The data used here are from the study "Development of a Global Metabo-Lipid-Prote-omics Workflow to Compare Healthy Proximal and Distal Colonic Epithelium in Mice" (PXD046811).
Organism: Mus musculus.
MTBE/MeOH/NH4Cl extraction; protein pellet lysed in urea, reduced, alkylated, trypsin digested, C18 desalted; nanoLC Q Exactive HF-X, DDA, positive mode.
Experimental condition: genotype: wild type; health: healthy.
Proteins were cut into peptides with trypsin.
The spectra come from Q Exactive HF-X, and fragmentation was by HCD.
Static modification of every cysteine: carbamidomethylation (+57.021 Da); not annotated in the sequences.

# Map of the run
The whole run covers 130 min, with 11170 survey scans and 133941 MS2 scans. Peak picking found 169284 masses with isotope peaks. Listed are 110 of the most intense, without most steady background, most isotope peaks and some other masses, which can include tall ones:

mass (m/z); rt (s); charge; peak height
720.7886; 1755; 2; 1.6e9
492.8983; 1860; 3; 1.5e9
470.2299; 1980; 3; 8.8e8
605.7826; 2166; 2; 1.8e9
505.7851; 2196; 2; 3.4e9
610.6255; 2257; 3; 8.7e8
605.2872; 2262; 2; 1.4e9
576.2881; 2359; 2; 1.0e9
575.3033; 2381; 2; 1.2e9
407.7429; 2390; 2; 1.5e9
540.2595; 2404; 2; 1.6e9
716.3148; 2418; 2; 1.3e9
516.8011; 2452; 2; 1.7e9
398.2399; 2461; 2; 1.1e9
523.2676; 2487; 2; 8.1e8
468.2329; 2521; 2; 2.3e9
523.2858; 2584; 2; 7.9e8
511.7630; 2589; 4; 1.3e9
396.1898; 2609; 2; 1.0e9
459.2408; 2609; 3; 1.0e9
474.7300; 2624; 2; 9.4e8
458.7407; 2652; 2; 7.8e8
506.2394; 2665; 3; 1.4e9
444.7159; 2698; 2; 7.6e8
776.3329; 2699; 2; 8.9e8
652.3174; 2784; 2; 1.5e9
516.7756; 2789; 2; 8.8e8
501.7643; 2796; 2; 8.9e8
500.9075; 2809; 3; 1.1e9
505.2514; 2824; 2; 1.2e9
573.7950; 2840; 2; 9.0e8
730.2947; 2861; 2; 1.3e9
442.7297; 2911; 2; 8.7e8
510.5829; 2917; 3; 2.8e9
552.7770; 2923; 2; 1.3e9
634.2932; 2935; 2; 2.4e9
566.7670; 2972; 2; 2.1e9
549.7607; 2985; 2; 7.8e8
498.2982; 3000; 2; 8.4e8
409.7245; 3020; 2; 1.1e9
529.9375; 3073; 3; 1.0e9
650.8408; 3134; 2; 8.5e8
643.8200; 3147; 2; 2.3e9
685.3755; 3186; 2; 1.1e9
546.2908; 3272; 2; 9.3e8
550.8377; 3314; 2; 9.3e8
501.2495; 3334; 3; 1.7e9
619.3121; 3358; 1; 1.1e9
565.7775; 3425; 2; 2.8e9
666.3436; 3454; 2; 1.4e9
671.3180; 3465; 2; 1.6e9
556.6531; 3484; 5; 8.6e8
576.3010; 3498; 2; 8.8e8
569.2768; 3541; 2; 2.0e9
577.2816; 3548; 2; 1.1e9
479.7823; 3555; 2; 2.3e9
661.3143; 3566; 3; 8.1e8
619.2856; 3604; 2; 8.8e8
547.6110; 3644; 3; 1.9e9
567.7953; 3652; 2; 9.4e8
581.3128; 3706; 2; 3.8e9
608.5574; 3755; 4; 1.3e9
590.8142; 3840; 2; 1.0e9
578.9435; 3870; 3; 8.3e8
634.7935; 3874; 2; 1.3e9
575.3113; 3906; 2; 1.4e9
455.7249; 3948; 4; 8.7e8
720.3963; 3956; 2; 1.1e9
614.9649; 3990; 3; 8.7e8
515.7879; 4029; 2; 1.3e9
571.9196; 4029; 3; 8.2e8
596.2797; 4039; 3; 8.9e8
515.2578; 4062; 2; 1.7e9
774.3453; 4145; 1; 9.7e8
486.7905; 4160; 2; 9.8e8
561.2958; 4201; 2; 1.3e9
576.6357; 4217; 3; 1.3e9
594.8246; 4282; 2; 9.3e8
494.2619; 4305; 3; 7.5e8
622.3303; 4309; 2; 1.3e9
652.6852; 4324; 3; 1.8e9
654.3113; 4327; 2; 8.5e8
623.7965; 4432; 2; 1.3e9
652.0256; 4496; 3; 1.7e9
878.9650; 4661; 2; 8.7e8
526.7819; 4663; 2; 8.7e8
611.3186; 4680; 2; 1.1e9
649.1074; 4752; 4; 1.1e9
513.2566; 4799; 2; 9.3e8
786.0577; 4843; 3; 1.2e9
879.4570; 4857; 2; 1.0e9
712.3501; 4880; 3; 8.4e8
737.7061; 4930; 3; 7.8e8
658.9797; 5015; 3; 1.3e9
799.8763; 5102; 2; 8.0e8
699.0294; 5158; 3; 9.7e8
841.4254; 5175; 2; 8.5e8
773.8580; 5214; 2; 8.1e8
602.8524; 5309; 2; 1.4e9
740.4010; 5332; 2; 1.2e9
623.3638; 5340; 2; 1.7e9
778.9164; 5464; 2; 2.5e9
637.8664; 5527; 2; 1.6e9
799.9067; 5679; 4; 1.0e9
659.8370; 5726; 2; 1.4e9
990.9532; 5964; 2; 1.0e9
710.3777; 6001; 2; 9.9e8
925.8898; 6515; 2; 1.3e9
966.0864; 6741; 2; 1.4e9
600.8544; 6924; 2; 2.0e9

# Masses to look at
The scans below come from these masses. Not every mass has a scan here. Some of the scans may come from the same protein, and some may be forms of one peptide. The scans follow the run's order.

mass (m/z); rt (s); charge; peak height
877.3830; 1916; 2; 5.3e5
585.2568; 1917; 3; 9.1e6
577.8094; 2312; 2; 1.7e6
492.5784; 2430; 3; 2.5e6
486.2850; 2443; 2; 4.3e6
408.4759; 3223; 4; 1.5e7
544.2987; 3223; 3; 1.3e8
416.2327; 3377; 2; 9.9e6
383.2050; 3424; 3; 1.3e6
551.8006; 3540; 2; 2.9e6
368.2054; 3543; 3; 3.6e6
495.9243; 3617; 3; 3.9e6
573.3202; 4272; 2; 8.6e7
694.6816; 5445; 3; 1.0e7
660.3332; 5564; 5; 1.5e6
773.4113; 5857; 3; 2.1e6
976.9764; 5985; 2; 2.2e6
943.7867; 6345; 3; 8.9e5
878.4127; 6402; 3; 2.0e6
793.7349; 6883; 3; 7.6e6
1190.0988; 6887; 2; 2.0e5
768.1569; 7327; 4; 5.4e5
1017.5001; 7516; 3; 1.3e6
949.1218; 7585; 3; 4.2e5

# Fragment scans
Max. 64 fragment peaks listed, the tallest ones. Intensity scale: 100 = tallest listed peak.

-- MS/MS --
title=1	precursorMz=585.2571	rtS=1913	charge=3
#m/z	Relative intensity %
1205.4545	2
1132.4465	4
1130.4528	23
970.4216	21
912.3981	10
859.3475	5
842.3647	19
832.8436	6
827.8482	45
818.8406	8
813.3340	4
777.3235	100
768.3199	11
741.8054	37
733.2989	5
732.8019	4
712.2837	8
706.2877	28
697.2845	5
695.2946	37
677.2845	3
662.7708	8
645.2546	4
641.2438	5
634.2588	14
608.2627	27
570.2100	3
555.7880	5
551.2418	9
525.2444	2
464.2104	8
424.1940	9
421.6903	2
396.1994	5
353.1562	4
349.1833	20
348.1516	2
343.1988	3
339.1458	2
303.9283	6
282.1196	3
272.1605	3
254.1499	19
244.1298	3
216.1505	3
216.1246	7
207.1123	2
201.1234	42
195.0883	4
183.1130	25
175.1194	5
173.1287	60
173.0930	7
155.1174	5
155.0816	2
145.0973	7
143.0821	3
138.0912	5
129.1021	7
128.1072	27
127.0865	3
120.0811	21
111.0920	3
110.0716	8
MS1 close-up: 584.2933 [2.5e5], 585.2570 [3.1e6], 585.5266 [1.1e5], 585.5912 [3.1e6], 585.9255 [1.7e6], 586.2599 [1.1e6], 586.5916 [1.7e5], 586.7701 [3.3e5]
Interpretation: VTAASGHCGAFSGSDSSR (near certain)
From: Constitutive coactivator of PPAR-gamma-like protein 1 (FAM120A, Q6A0A9)
Assigned peaks: {"110.0716": "Imm-H", "120.0811": "Imm-F", "143.0821": "int(AA)", "145.0973": "int(TA-CO)", "155.0816": "int(TA-H2O)", "173.0930": "int(TA)", "173.1287": "a2", "175.1194": "y1", "183.1130": "b2-H2O", "195.0883": "int(GH)", "201.1234": "b2", "244.1298": "int(TAA)", "254.1499": "b3-H2O", "272.1605": "b3", "282.1196": "int(SGH)", "339.1458": "y7-H2O(2+)", "343.1988": "b4", "348.1516": "y7(2+)", "349.1833": "y3", "353.1562": "int(ASGH)", "421.6903": "y8(2+)", "464.2104": "y4", "551.2418": "y5", "608.2627": "y6", "634.2588": "y12(2+)", "662.7708": "y13(2+)", "677.2845": "y7-H2O", "695.2946": "y7", "697.2845": "y14-H2O(2+)", "706.2877": "y14(2+)", "732.8019": "y15-H2O(2+)", "733.2989": "y15-NH3(2+)", "741.8054": "y15(2+)", "768.3199": "y16-H2O(2+)", "777.3235": "y16(2+)", "818.8406": "y17-H2O(2+)", "827.8482": "y17(2+)", "842.3647": "y8", "912.3981": "b10", "970.4216": "y10", "1130.4528": "y11"}

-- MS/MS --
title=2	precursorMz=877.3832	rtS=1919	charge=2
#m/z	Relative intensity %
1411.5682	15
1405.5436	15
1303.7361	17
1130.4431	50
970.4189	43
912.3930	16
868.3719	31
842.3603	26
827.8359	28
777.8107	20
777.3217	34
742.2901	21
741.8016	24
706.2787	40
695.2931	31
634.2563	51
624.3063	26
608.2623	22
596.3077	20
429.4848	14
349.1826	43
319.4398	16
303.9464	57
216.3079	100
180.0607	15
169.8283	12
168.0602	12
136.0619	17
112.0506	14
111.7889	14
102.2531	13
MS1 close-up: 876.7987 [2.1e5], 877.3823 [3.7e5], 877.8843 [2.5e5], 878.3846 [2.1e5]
Same neutral mass as scan 1, at another charge and at about the same time. The peaks in common include that scan's y8, y10, y11, y12(2+), y14(2+), y15(2+), y16(2+) and y17(2+).
Interpretation: VTAASGHCGAFSGSDSSR (near certain)
From: Constitutive coactivator of PPAR-gamma-like protein 1 (FAM120A, Q6A0A9)
Assigned peaks: {"349.1826": "y3", "608.2623": "y6", "624.3063": "b7", "634.2563": "y12(2+)", "695.2931": "y7", "706.2787": "y14(2+)", "741.8016": "y15(2+)", "777.3217": "y16(2+)", "827.8359": "y17(2+)", "842.3603": "y8", "868.3719": "p-H2O(2+)", "912.3930": "b10", "970.4189": "y10", "1130.4431": "y11", "1411.5682": "y14"}

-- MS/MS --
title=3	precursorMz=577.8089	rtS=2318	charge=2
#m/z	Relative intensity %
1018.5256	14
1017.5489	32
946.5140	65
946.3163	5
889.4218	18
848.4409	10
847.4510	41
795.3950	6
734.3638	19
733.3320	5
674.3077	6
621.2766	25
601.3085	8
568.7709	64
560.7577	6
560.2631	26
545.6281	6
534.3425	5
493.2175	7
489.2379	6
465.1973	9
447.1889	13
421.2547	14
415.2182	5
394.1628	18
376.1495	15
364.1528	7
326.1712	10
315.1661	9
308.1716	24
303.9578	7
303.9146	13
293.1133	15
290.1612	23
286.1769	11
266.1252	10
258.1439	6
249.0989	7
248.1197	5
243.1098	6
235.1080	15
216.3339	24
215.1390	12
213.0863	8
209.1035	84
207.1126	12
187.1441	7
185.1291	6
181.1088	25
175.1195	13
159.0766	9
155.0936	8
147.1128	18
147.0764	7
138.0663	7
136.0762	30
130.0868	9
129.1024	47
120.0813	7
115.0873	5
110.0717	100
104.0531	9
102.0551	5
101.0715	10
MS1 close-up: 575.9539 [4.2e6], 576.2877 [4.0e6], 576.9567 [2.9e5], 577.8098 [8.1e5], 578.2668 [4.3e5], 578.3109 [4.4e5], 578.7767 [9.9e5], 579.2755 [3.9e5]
Interpretation: HAVLIQASCR (near certain)
From: Molybdenum cofactor biosynthesis protein 1 (Mocs1, Q5RKZ7)
Assigned peaks: {"101.0715": "Imm-Q", "110.0717": "Imm-H", "159.0766": "int(AS)", "175.1195": "y1", "181.1088": "a2", "209.1035": "b2", "290.1612": "b3-H2O", "308.1716": "b3", "415.2182": "y7-H2O(2+)", "421.2547": "b4", "493.2175": "y4", "534.3425": "b5", "621.2766": "y5", "734.3638": "y6", "847.4510": "y7", "946.5140": "y8", "1017.5489": "y9"}

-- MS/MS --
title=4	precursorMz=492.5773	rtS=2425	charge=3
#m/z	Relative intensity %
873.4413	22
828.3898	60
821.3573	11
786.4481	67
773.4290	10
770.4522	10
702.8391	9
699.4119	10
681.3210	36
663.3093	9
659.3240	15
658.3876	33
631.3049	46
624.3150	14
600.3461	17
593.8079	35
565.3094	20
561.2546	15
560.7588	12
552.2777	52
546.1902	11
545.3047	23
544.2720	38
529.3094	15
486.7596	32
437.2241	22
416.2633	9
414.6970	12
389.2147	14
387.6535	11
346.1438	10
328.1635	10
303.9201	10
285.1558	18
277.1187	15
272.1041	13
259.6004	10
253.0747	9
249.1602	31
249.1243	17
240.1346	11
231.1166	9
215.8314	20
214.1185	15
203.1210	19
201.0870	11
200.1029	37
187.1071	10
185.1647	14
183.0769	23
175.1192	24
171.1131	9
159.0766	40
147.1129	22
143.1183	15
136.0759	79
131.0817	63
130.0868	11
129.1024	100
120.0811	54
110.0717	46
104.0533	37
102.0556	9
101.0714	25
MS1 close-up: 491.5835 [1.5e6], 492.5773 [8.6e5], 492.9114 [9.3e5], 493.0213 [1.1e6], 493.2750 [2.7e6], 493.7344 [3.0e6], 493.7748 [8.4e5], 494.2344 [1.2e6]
Interpretation: ASMVDVGGKPETER (near certain)
From: Molybdenum cofactor biosynthesis protein 1 (Mocs1, Q5RKZ7)
Assigned peaks: {"102.0556": "Imm-E", "104.0533": "Imm-M", "131.0817": "a2", "159.0766": "b2", "175.1192": "y1", "214.1185": "int(VGG)", "272.1041": "b3-H2O", "346.1438": "int(MVD)", "414.6970": "b9-NH3(2+)", "437.2241": "y8(2+)", "486.7596": "y9(2+)", "544.2720": "y10(2+)", "593.8079": "y11(2+)", "631.3049": "y5", "659.3240": "y12(2+)", "702.8391": "y13(2+)", "828.3898": "b9-NH3", "873.4413": "y8"}

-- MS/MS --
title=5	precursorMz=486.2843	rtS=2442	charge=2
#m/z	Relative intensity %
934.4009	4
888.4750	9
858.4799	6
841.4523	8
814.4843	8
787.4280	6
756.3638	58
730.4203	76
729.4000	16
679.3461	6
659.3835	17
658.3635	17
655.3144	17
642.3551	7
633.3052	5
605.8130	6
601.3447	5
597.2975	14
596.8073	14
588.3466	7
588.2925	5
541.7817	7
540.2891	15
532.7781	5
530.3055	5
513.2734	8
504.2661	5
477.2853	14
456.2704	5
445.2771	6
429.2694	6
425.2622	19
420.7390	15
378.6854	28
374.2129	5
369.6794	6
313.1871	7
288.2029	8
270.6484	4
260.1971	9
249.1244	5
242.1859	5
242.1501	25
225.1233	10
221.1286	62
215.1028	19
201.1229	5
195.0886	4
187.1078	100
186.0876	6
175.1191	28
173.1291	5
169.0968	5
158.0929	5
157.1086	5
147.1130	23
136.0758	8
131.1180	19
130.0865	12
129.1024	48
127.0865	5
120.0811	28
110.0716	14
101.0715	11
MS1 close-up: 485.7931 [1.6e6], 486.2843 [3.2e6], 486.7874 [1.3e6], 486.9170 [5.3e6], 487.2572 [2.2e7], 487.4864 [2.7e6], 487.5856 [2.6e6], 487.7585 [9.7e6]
Interpretation: IQAATLQAR (near certain)
From: Tetratricopeptide repeat protein 39A (Ttc39a, A2ACP1)
Assigned peaks: {"101.0715": "Imm-Q", "157.1086": "y1-H2O", "158.0929": "y1-NH3", "175.1191": "y1", "225.1233": "b2-NH3", "242.1501": "b2", "313.1871": "b3", "374.2129": "y3", "420.7390": "y8-H2O(2+)", "477.2853": "p-H2O(2+)", "588.3466": "y5", "642.3551": "y6-NH3", "659.3835": "y6", "730.4203": "y7", "841.4523": "y8-NH3", "858.4799": "y8"}

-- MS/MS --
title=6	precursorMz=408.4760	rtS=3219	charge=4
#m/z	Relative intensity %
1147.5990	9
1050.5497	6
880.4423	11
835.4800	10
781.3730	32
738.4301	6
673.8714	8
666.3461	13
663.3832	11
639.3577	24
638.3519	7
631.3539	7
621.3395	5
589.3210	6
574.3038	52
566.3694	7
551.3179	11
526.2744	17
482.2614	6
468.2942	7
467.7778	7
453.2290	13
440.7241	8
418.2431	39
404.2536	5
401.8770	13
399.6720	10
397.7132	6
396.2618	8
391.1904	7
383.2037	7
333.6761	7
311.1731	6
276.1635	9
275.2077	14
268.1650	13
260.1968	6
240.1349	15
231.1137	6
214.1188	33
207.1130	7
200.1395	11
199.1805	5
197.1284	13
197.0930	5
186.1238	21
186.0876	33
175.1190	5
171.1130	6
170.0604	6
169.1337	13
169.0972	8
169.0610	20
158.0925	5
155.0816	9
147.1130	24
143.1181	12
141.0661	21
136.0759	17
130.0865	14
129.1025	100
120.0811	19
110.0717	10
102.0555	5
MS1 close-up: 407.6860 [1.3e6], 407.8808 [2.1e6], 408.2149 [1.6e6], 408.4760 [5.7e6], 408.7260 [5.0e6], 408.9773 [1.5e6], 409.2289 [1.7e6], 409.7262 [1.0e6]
Interpretation: ANVAKPGLVDDFEKK (near certain)
From: ATP synthase peripheral stalk subunit d, mitochondrial (Atp5pd, Q9DCX2)
Assigned peaks: {"102.0555": "Imm-E", "120.0811": "Imm-F", "129.1025": "y1-H2O", "130.0865": "y1-NH3", "147.1130": "y1", "158.0925": "a2", "169.0610": "b2-NH3", "186.0876": "b2", "268.1650": "int(PGL)", "275.2077": "y2", "276.1635": "y4(2+)", "311.1731": "b7-NH3(2+)", "333.6761": "y5(2+)", "383.2037": "y10(3+)", "391.1904": "y6(2+)", "396.2618": "int(VAKP)", "404.2536": "y3", "440.7241": "y7(2+)", "482.2614": "int(PGLVD)", "551.3179": "y4", "574.3038": "y10(2+)", "621.3395": "b7-NH3", "666.3461": "y5", "673.8714": "y12(2+)", "781.3730": "y6", "880.4423": "y7", "1050.5497": "y9", "1147.5990": "y10"}

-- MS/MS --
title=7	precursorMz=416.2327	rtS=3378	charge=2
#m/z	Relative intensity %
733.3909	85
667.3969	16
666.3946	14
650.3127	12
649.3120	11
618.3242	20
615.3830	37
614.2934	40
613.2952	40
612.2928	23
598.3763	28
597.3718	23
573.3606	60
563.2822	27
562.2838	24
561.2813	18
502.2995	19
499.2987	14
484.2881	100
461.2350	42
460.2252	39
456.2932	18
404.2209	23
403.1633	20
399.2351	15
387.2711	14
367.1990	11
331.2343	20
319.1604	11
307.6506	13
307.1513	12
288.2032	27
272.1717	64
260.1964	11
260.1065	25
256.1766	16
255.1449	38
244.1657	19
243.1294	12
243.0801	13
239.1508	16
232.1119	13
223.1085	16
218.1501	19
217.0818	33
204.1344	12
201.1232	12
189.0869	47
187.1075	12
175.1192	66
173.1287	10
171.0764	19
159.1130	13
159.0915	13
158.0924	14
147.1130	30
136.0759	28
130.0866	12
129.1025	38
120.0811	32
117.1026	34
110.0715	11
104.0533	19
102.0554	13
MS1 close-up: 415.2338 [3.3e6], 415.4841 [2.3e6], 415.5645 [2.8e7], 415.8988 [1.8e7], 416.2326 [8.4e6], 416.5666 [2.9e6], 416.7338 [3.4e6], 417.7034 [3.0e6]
Interpretation: SELDIVR (toss-up); else TDLDVIR (long shot)
The fragments do not clearly separate these candidates.
Assigned peaks for the leading candidate: {"102.0554": "Imm-E", "158.0924": "y1-NH3", "175.1192": "y1", "189.0869": "a2", "217.0818": "b2", "256.1766": "y2-H2O", "387.2711": "y3", "484.2881": "y4-H2O", "502.2995": "y4", "597.3718": "y5-H2O", "615.3830": "y5"}

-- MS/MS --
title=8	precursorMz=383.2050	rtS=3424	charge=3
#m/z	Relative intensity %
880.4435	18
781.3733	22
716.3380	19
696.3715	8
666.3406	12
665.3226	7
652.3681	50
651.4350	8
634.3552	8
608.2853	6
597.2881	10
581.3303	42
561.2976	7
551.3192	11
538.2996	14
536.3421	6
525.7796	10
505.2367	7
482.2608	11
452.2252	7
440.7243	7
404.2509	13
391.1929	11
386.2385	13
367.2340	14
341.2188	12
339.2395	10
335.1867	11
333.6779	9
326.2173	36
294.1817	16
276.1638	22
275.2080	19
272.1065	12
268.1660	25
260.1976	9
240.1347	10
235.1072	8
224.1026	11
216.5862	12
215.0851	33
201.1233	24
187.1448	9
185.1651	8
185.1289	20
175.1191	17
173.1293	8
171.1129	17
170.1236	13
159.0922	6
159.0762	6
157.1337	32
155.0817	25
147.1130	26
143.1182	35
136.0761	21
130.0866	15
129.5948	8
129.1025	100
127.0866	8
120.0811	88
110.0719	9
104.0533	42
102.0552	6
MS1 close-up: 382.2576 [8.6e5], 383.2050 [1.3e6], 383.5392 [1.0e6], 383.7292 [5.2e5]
Against scan 6, this peptide measures about 483.28 Da lighter. Shared peaks include scan 6's y4, y4(2+), y5, y5(2+), y6, y6(2+), y7 and y7(2+).
Interpretation: PGLVDDFEKK (near certain)
From: ATP synthase peripheral stalk subunit d, mitochondrial (Atp5pd, Q9DCX2)
Assigned peaks: {"102.0552": "Imm-E", "120.0811": "Imm-F", "127.0866": "a2", "129.1025": "y1-H2O", "129.5948": "y2-NH3(2+)", "130.0866": "y1-NH3", "147.1130": "y1", "155.0817": "b2", "268.1660": "b3", "275.2080": "y2", "276.1638": "y4(2+)", "333.6779": "y5(2+)", "339.2395": "a4", "367.2340": "b4", "386.2385": "y3-H2O", "391.1929": "y6(2+)", "404.2509": "y3", "440.7243": "y7(2+)", "482.2608": "b5", "525.7796": "y9(2+)", "551.3192": "y4", "597.2881": "b6", "666.3406": "y5", "781.3733": "y6", "880.4435": "y7"}

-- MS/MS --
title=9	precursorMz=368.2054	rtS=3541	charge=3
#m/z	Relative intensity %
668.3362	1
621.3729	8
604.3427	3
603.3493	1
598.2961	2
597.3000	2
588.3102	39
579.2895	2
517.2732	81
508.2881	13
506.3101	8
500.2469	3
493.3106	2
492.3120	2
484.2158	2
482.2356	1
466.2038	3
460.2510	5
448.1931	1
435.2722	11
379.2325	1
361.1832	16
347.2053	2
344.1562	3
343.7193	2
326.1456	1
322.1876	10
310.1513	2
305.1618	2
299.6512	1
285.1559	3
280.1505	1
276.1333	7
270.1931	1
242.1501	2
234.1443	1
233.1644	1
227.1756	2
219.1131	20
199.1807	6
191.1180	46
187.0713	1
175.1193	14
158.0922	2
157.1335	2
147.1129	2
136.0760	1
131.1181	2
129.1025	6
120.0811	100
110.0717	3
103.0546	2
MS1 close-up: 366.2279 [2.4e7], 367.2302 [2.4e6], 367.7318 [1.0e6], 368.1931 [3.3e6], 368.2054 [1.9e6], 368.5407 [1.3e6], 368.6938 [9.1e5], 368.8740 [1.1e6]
Interpretation: TAHSSLALFR (near certain)
From: SPRY domain-containing protein 4 (Spryd4, Q91WK1)
Assigned peaks: {"110.0717": "Imm-H", "120.0811": "Imm-F", "158.0922": "y1-NH3", "175.1193": "y1", "305.1618": "y2-NH3", "310.1513": "b3", "322.1876": "y2", "435.2722": "y3", "466.2038": "b5-H2O", "484.2158": "b5", "506.3101": "y4", "579.2895": "b6-H2O", "597.3000": "b6", "668.3362": "b7"}
Likely interfering peptide: AFGVGER/2 at m/z 368.19, with b2 219.1131, b3 276.1333, y3 361.1832, y4 460.2510, y5 517.2732

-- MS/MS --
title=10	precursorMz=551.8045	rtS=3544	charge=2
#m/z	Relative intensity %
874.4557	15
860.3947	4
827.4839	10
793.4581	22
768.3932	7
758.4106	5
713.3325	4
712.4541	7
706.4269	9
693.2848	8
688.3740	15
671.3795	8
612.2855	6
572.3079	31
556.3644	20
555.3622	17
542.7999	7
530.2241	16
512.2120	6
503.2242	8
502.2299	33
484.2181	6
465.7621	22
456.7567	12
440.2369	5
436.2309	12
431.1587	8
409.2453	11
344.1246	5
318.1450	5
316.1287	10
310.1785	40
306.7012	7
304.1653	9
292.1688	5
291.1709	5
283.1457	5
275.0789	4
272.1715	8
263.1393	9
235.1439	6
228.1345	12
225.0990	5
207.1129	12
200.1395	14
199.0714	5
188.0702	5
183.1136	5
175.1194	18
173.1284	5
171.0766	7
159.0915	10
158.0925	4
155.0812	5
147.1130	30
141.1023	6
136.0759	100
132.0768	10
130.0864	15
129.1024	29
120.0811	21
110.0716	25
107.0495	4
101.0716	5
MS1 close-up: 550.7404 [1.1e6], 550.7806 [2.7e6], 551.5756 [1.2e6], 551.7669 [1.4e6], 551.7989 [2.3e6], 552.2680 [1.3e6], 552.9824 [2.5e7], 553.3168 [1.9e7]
Interpretation: TAHSSLALFR (near certain)
From: SPRY domain-containing protein 4 (Spryd4, Q91WK1)
Assigned peaks: {"110.0716": "Imm-H", "120.0811": "Imm-F", "155.0812": "b2-H2O", "158.0925": "y1-NH3", "175.1194": "y1", "456.7567": "y8-H2O(2+)", "465.7621": "y8(2+)", "484.2181": "b5", "542.7999": "p-H2O(2+)", "706.4269": "y6", "793.4581": "y7"}

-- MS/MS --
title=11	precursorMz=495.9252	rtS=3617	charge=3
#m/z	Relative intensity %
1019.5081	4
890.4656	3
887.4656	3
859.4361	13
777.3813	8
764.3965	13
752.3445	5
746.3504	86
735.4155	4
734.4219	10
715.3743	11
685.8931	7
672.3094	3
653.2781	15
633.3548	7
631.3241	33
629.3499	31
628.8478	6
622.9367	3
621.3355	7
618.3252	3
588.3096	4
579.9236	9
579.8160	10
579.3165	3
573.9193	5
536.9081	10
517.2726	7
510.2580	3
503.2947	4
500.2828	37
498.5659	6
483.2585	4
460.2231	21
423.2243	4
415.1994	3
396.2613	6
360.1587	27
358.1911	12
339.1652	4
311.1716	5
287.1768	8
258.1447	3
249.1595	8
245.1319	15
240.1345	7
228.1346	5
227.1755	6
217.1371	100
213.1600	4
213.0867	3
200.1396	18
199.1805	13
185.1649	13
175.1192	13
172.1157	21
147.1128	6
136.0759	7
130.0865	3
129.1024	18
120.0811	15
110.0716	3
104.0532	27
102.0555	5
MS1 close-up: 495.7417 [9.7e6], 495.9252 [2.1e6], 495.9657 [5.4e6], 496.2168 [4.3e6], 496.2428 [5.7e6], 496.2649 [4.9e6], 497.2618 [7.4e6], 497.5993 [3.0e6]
Interpretation: AN[-17.0265]VAKPGLVDDFEK (long shot)
From: ATP synthase peripheral stalk subunit d, mitochondrial (Atp5pd, Q9DCX2), if the peptide is right
Assigned peaks: {"102.0555": "Imm-E", "120.0811": "Imm-F", "129.1024": "y1-H2O", "130.0865": "y1-NH3", "147.1128": "y1", "240.1345": "a3", "258.1447": "y2-H2O", "311.1716": "b7(2+)", "339.1652": "b4", "423.2243": "y3", "510.2580": "y9(2+)", "621.3355": "b7", "653.2781": "y5", "734.4219": "b8", "752.3445": "y6", "1019.5081": "y9"}

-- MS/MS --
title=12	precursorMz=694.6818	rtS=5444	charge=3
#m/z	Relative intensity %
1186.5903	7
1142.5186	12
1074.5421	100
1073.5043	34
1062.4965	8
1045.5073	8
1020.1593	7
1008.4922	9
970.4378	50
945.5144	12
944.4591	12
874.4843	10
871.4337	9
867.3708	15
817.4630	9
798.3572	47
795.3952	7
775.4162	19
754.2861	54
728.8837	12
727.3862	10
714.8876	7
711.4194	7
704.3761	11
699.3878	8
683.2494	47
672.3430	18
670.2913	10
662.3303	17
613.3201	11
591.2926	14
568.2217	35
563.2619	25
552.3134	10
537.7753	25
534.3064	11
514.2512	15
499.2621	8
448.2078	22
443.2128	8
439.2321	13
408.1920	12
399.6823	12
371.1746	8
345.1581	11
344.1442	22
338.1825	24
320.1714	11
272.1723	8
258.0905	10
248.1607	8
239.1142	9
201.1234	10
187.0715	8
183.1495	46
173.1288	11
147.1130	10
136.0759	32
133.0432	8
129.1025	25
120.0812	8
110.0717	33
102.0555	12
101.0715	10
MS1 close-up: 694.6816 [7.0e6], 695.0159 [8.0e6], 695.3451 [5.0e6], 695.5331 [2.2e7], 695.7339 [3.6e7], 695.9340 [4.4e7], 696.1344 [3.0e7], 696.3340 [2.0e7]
Interpretation: GSHMGTVQPIPCLLSMPTR (very likely)
From: Constitutive coactivator of PPAR-gamma-like protein 1 (FAM120A, Q6A0A9)
Assigned peaks: {"101.0715": "Imm-Q", "110.0717": "Imm-H", "133.0432": "Imm-C(cam)", "371.1746": "int(IPC)", "399.6823": "b8(2+)", "448.2078": "b9(2+)", "537.7753": "y9(2+)", "591.2926": "y5", "670.2913": "b7", "704.3761": "y6", "798.3572": "b8", "817.4630": "y7", "1008.4922": "b10", "1074.5421": "y9"}
Likely interfering peptide: DLDVAVLVGSM[+15.9949]PR/2 at m/z 694.37, with y2 272.1723, b3 344.1442, b4 443.2128, b5 514.2512, y5 563.2619, b6 613.3201, y6 662.3303, y7 775.4162, y8 874.4843, y9 945.5144

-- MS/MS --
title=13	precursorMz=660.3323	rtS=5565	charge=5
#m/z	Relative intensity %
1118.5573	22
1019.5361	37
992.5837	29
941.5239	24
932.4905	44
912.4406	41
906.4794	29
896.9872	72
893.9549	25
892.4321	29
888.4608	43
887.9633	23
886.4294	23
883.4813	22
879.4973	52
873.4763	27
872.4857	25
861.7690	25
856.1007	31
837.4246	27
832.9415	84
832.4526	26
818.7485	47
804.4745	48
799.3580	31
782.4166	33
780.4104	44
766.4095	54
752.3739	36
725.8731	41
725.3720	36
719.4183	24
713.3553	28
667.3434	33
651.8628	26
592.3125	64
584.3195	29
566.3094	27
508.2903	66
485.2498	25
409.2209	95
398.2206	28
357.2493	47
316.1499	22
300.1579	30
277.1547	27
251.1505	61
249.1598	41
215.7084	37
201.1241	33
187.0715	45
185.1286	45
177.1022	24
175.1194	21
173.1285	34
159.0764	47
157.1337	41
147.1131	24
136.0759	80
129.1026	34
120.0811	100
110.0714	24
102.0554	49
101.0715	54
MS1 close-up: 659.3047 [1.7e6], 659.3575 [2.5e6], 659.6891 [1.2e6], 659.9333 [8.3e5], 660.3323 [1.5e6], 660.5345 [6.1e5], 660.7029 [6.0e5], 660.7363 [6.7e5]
Interpretation: LHFSVEEDDDVQHESILNRPGLGSIVFSR with an M+2 precursor (likely); else LHFSVEEDDDVQ[+0.9840]HESILNRPGLGSIVFSR with an M+1 precursor (long shot); else LHFSVEEDDDVQHESILN[+0.9840]RPGLGSIVFSR with an M+1 precursor (long shot)
A deamidated peptide is hard to tell from a heavier isotope of the unmodified one.
From: Ankyrin repeat and SAM domain-containing protein 4B (Anks4b, Q8K3X6)
Assigned peaks for the leading candidate: {"101.0715": "Imm-Q", "102.0554": "Imm-E", "110.0714": "Imm-H", "120.0811": "Imm-F", "175.1194": "y1", "251.1505": "b2", "316.1499": "int(SVE)", "398.2206": "b3", "409.2209": "y3", "485.2498": "b4", "508.2903": "y4", "566.3094": "b5-H2O", "584.3195": "b5", "651.8628": "y12(2+)", "713.3553": "b6", "780.4104": "y21(3+)", "818.7485": "y22(3+)", "861.7690": "y23(3+)", "892.4321": "b24(3+)", "941.5239": "y17(2+)"}

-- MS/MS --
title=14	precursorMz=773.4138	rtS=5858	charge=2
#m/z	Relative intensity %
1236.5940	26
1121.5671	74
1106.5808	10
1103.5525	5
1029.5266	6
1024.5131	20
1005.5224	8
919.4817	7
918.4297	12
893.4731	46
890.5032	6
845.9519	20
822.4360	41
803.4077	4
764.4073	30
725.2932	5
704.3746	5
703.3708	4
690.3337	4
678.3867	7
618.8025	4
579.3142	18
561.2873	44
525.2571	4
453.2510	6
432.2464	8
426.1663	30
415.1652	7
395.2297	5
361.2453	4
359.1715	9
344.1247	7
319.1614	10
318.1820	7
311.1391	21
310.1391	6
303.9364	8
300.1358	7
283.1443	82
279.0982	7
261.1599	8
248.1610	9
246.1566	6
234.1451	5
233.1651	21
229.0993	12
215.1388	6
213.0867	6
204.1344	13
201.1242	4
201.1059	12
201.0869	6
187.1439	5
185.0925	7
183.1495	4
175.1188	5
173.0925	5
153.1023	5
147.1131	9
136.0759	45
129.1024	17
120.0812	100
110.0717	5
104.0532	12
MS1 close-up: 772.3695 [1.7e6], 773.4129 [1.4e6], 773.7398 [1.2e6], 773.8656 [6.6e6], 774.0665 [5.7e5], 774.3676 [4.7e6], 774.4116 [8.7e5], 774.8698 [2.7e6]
Interpretation: QPTLTDGMLEVITK (very likely)
From: Tetratricopeptide repeat protein 39A (Ttc39a, A2ACP1)
Assigned peaks: {"104.0532": "Imm-M", "129.1024": "y1-H2O", "147.1131": "y1", "248.1610": "y2", "310.1391": "b3-NH3", "361.2453": "y3", "764.4073": "p-H2O(2+)", "890.5032": "y8", "1005.5224": "y9", "1106.5808": "y10"}
Likely interfering peptide: FYDPMAGSVFLDGK/2 at m/z 773.87, with y2 204.1344, b2 311.1391, y3 319.1614, b3 426.1663, y4 432.2464, y5 579.3142, y6 678.3867, b6 725.2932, y8 822.4360, y9 893.4731, y10 1024.5131, y11 1121.5671, y12 1236.5940

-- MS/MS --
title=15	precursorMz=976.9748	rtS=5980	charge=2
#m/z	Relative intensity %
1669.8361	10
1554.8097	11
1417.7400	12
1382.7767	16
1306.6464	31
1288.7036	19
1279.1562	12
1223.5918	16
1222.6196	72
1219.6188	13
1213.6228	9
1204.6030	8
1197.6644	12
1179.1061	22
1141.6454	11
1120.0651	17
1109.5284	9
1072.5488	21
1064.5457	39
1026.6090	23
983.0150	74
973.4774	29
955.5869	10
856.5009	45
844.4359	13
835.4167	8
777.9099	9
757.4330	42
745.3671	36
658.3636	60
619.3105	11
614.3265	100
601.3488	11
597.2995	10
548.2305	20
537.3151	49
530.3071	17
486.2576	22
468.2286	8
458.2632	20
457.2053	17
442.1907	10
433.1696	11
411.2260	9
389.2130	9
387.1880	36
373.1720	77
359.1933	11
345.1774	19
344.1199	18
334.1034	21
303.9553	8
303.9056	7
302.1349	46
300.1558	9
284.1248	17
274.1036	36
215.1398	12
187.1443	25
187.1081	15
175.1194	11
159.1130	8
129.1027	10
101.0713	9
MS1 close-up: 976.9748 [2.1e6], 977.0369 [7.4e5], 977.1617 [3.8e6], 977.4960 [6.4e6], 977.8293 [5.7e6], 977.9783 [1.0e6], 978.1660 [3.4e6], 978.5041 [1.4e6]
Interpretation: TIDW[+31.9898]VSFVEVMPQNQK (very likely)
From: ATP synthase peripheral stalk subunit d, mitochondrial (Atp5pd, Q9DCX2)
Assigned peaks: {"101.0713": "Imm-Q", "129.1027": "y1-H2O", "187.1443": "a2", "215.1398": "b2", "389.2130": "y3", "433.1696": "int(DW[+31.9898]V)", "548.2305": "b4", "597.2995": "y5-NH3", "614.3265": "y5", "745.3671": "y6", "844.4359": "y7", "973.4774": "y8", "1072.5488": "y9", "1109.5284": "b9", "1219.6188": "y10", "1306.6464": "y11"}

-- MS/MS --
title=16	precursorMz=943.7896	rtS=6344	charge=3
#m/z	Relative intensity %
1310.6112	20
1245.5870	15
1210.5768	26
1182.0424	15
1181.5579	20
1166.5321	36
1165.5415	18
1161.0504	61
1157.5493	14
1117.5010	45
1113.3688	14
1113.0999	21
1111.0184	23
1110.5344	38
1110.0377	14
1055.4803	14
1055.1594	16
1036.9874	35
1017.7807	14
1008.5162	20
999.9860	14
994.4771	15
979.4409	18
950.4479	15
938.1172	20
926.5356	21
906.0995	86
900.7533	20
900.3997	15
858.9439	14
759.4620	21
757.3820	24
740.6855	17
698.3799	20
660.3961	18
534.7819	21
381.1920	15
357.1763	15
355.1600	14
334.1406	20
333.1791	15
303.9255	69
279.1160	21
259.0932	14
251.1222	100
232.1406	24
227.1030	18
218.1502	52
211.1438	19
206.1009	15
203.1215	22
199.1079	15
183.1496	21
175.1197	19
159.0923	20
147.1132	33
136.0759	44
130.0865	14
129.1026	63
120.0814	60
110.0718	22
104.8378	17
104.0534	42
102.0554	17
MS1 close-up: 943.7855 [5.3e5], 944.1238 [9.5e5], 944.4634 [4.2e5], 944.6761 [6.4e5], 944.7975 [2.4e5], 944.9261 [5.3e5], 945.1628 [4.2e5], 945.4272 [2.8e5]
Interpretation: LPEQEEEEEEEEEEKALVTLLDAK (very likely)
From: Protein phosphatase 1F (Ppm1f, Q8CGA0)
Assigned peaks: {"102.0554": "Imm-E", "129.1026": "y1-H2O", "130.0865": "y1-NH3", "147.1132": "y1", "183.1496": "a2", "211.1438": "b2", "218.1502": "y2", "333.1791": "y3", "660.3961": "y6", "759.4620": "y7", "858.9439": "y15(2+)", "938.1172": "p-NH3(3+)", "1181.5579": "y20(2+)", "1245.5870": "y21(2+)"}

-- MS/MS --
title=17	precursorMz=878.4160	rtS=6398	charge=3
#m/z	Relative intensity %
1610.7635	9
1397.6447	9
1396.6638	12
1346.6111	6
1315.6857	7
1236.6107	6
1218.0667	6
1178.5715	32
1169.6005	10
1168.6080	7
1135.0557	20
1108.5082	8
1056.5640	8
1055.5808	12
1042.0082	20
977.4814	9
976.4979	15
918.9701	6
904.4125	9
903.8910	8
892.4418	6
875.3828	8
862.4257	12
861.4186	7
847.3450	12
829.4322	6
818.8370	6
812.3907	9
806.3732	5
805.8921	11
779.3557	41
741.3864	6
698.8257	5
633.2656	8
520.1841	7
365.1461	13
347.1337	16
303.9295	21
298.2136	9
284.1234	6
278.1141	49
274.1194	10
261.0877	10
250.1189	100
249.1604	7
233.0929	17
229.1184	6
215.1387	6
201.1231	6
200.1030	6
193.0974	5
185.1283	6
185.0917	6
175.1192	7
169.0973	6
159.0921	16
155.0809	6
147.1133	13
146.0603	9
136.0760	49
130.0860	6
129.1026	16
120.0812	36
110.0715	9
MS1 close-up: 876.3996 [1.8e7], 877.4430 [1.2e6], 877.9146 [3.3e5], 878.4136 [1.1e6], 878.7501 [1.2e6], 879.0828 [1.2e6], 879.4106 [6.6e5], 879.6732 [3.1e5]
Interpretation: NYSWMDIITICKDTLPNYEEK (near certain)
From: Acireductone dioxygenase (Adi1, Q99JT9)
Assigned peaks: {"129.1026": "y1-H2O", "130.0860": "y1-NH3", "136.0760": "Imm-Y", "147.1133": "y1", "159.0921": "Imm-W", "201.1231": "int(DI-CO)", "215.1387": "int(IT)", "229.1184": "int(DI)", "250.1189": "a2", "261.0877": "b2-NH3", "274.1194": "int(SW)", "278.1141": "b2", "347.1337": "b3-H2O", "365.1461": "b3", "520.1841": "int(SWMD)", "698.8257": "y11(2+)", "779.3557": "y6", "805.8921": "y13(2+)", "862.4257": "y14(2+)", "892.4418": "y7", "918.9701": "y15(2+)", "976.4979": "y16(2+)", "1042.0082": "y17(2+)", "1108.5082": "y9", "1135.0557": "y18(2+)", "1178.5715": "y19(2+)", "1236.6107": "y10", "1396.6638": "y11", "1397.6447": "b11", "1610.7635": "y13"}

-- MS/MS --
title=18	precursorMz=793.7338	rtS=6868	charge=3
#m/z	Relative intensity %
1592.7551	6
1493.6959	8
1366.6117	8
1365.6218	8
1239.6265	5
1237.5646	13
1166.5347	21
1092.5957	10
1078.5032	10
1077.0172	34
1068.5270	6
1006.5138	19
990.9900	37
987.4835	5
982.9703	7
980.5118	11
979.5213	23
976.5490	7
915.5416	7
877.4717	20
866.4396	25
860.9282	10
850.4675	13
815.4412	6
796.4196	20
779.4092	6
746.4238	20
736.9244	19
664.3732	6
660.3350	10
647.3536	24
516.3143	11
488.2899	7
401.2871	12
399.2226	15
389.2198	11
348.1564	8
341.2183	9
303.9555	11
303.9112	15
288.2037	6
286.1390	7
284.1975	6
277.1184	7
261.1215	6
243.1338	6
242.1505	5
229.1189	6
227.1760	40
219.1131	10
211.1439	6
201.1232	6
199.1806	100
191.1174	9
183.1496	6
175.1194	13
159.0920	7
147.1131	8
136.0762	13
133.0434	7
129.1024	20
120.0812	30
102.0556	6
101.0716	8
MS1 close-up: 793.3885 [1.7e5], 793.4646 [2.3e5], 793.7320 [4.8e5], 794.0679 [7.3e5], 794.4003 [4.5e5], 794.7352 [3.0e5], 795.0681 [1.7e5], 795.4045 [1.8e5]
Interpretation: IIGDPYKVQQACEMVMDILR (near certain)
From: Far upstream element-binding protein 2 (Khsrp, Q3U0V1)
Assigned peaks: {"101.0716": "Imm-Q", "102.0556": "Imm-E", "133.0434": "Imm-C(cam)", "136.0762": "Imm-Y", "175.1194": "y1", "199.1806": "a2", "201.1232": "int(DI-CO)", "227.1760": "b2", "229.1189": "int(DI)", "261.1215": "int(PY)", "284.1975": "b3", "286.1390": "int(IGD)", "288.2037": "y2", "389.2198": "int(PYK)", "399.2226": "b4", "401.2871": "y3", "488.2899": "int(PYKV)", "516.3143": "y4", "647.3536": "y5", "746.4238": "y6", "860.9282": "y14(2+)", "877.4717": "y7", "990.9900": "y16(2+)", "1006.5138": "y8", "1077.0172": "y18(2+)", "1166.5347": "y9", "1237.5646": "y10", "1365.6218": "y11", "1493.6959": "y12", "1592.7551": "y13"}

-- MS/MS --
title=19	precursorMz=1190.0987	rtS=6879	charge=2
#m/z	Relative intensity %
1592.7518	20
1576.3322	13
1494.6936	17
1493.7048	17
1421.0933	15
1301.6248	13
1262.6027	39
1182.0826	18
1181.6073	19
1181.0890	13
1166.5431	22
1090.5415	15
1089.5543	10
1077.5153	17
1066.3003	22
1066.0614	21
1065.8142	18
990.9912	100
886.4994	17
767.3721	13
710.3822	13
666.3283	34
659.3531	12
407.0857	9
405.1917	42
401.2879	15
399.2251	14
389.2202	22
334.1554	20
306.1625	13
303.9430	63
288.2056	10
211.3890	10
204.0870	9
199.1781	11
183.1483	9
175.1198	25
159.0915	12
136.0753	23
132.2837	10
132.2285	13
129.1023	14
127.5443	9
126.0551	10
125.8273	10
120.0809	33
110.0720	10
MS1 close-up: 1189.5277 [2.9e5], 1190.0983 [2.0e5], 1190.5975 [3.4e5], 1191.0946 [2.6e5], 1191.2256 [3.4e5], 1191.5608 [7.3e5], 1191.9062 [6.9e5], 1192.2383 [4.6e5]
The same neutral mass as scan 18, at another charge and at about the same time. The peaks in common include scan 18's b4, y1, y2, y3, y9, y12, y13 and y16(2+).
Interpretation: IIGDPYKVQQACEMVMDILR (very likely)
From: Far upstream element-binding protein 2 (Khsrp, Q3U0V1)
Assigned peaks: {"136.0753": "Imm-Y", "175.1198": "y1", "199.1781": "a2", "288.2056": "y2", "389.2202": "int(PYK)", "399.2251": "b4", "401.2879": "y3", "886.4994": "b8", "990.9912": "y16(2+)", "1166.5431": "y9", "1181.0890": "p-H2O(2+)", "1493.7048": "y12", "1592.7518": "y13"}

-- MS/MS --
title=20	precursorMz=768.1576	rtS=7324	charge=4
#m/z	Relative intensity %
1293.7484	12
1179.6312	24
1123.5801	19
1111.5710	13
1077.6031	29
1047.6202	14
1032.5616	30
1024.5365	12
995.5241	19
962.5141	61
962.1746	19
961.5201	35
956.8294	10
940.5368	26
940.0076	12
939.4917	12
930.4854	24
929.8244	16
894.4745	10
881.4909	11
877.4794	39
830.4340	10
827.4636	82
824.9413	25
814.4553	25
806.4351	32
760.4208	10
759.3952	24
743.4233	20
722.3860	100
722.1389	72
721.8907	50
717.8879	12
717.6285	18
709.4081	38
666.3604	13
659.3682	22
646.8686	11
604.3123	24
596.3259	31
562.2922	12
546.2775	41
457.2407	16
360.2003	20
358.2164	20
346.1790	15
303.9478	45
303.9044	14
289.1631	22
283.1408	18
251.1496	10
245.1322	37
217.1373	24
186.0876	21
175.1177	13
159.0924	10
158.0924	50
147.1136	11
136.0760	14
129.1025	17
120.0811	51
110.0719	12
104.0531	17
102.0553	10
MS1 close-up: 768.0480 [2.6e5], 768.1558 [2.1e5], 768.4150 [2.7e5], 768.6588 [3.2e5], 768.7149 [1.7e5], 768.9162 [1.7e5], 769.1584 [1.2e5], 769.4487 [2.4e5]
Interpretation: NAPPSFAVAVTHEAISQLLQTDLSEFKR (very likely)
From: Protein phosphatase 1F (Ppm1f, Q8CGA0)
Assigned peaks: {"102.0553": "Imm-E", "110.0719": "Imm-H", "120.0811": "Imm-F", "158.0924": "a2", "175.1177": "y1", "186.0876": "b2", "283.1408": "b3", "562.2922": "y9(2+)", "666.3604": "y5", "721.8907": "y26(4+)", "722.1389": "y26(4+) M+1", "722.3860": "y26(4+) M+2", "894.4745": "y7", "929.8244": "y25(3+)", "930.4854": "y16-H2O(2+)", "939.4917": "y16(2+)", "962.1746": "y26(3+)", "962.5141": "y26(3+) M+1", "995.5241": "y8", "1123.5801": "y9"}
Likely interfering peptide: DRLSASSLTMESFAFLWAGGR/3 at m/z 768.05, with y3 289.1631, y4 360.2003, y5 546.2775, y6 659.3682, y7 806.4351, b8 830.4340, y9 1024.5365, y10 1111.5710

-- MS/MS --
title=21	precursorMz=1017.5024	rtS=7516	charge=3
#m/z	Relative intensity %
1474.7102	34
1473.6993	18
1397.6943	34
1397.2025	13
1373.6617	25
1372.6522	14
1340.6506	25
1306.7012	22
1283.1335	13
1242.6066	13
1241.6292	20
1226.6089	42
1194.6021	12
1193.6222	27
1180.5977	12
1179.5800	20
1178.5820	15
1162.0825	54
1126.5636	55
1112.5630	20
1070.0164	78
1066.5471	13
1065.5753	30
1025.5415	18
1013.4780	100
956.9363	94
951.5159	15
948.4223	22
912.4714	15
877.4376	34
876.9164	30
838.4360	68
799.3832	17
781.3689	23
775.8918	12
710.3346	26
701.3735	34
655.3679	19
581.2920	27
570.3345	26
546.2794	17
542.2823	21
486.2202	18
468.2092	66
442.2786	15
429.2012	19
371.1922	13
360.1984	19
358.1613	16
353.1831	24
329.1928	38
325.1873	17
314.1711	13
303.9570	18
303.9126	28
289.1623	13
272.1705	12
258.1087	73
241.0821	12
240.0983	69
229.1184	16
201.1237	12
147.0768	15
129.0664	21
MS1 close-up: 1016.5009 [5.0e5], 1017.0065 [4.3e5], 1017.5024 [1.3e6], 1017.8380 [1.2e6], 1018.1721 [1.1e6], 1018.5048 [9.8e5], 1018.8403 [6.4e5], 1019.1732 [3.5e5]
Interpretation: EQIDLEALLLCSDEDLQNIHMQLGPR (near certain)
From: Ankyrin repeat and SAM domain-containing protein 4B (Anks4b, Q8K3X6)
Assigned peaks: {"229.1184": "int(ID)", "240.0983": "b2-H2O", "241.0821": "b2-NH3", "258.1087": "b2", "272.1705": "y2", "314.1711": "int(LEA)", "329.1928": "y3", "353.1831": "b3-H2O", "358.1613": "int(DLE)", "371.1922": "b3", "429.2012": "int(DLEA)", "442.2786": "y4", "468.2092": "b4-H2O", "486.2202": "b4", "570.3345": "y5", "581.2920": "b5-H2O", "701.3735": "y6", "710.3346": "b6-H2O", "775.8918": "y13(2+)", "781.3689": "b7-H2O", "799.3832": "b7", "838.4360": "y7", "876.9164": "y15(2+)", "912.4714": "b8", "948.4223": "y16-NH3(2+)", "951.5159": "y8", "956.9363": "y16(2+)", "1013.4780": "y17(2+)", "1025.5415": "b9", "1065.5753": "y9", "1070.0164": "y18(2+)", "1126.5636": "y19(2+)", "1162.0825": "y20(2+)", "1193.6222": "y10", "1226.6089": "y21(2+)", "1283.1335": "y22(2+)", "1306.7012": "y11", "1340.6506": "y23(2+)", "1397.2025": "y24(2+)", "1397.6943": "y24(2+) M+1"}
Likely interfering peptide: LSASSLTMESFAFLWAGGR/2 at m/z 1016.00, with b2 201.1237, y3 289.1623, y4 360.1984, y5 546.2794, b13 1372.6522

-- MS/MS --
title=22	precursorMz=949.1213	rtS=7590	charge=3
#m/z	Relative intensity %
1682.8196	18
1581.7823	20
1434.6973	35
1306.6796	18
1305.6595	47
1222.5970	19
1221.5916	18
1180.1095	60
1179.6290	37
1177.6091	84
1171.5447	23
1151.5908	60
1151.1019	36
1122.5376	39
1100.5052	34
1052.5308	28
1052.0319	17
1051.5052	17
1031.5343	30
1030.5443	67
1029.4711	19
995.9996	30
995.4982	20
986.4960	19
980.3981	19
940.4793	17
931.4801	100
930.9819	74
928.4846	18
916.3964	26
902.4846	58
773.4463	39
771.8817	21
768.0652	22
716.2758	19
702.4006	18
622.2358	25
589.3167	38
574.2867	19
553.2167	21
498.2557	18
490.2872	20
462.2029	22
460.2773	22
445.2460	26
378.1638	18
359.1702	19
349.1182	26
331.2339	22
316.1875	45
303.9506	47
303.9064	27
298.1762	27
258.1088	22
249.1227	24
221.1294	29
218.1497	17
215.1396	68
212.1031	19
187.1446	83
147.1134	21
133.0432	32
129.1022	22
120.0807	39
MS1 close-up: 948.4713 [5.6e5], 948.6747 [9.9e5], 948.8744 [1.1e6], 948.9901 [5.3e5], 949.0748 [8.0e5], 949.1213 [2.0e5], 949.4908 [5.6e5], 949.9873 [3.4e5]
Interpretation: ARGPTGVEMEALTSAAMAALTVYDMCK with an M+1 precursor (very likely)
From: Molybdenum cofactor biosynthesis protein 1 (Mocs1, Q5RKZ7)
Assigned peaks: {"129.1022": "y1-H2O", "133.0432": "Imm-C(cam)", "147.1134": "y1", "553.2167": "y4", "716.2758": "y5", "771.8817": "b16(2+)", "916.3964": "y7", "1029.4711": "y8", "1100.5052": "y9", "1171.5447": "y10"}

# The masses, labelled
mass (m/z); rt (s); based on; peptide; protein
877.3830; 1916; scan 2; VTAASGHCGAFSGSDSSR; FAM120A
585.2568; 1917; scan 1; VTAASGHCGAFSGSDSSR; FAM120A
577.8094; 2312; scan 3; HAVLIQASCR; Mocs1
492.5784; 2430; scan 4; ASMVDVGGKPETER; Mocs1
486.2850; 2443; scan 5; IQAATLQAR; Ttc39a
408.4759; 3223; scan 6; ANVAKPGLVDDFEKK; Atp5pd
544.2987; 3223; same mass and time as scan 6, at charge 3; ANVAKPGLVDDFEKK; Atp5pd
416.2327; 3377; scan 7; SELDIVR (only a guess); -
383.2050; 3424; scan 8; PGLVDDFEKK; Atp5pd
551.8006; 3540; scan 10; TAHSSLALFR; Spryd4
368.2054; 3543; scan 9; TAHSSLALFR; Spryd4
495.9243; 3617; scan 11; AN[-17.0265]VAKPGLVDDFEK (only a guess); Atp5pd, if the peptide is right
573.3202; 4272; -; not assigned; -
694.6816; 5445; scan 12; GSHMGTVQPIPCLLSMPTR; FAM120A
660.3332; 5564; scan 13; LHFSVEEDDDVQHESILNRPGLGSIVFSR with an M+2 precursor (uncertain); Anks4b
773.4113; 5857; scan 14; QPTLTDGMLEVITK; Ttc39a
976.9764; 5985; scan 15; TIDW[+31.9898]VSFVEVMPQNQK; Atp5pd
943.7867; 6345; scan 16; LPEQEEEEEEEEEEKALVTLLDAK; Ppm1f
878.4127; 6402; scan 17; NYSWMDIITICKDTLPNYEEK; Adi1
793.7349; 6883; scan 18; IIGDPYKVQQACEMVMDILR; Khsrp
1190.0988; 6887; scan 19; IIGDPYKVQQACEMVMDILR; Khsrp
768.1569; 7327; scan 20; NAPPSFAVAVTHEAISQLLQTDLSEFKR; Ppm1f
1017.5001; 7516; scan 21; EQIDLEALLLCSDEDLQNIHMQLGPR; Anks4b
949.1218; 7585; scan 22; ARGPTGVEMEALTSAAMAALTVYDMCK with an M+1 precursor; Mocs1

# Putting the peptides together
- Scans 1, 2 and 12: 2 peptides of Constitutive coactivator of PPAR-gamma-like protein 1 (FAM120A, Q6A0A9). These scans cover residues 518-536 and 910-927 of its 1112 residues.
- Scans 3, 4 and 22: 3 peptides of Molybdenum cofactor biosynthesis protein 1 (Mocs1, Q5RKZ7). These scans cover residues 491-504 and 573-609 of its 636 residues.
- Scans 5 and 14: 2 peptides of Tetratricopeptide repeat protein 39A (Ttc39a, A2ACP1). These scans cover residues 438-451 and 554-562 of its 578 residues.
- Scans 6, 8 and 15: 3 peptides of ATP synthase peripheral stalk subunit d, mitochondrial (Atp5pd, Q9DCX2). These scans cover residues 10-25 and 59-73 of its 161 residues. Scan 11 may belong here too.
- Scans 13 and 21: 2 peptides of Ankyrin repeat and SAM domain-containing protein 4B (Anks4b, Q8K3X6). These scans cover residues 249-277 and 373-398 of its 423 residues.
- Scans 16 and 20: 2 peptides of Protein phosphatase 1F (Ppm1f, Q8CGA0). These scans cover residues 69-120 of its 452 residues.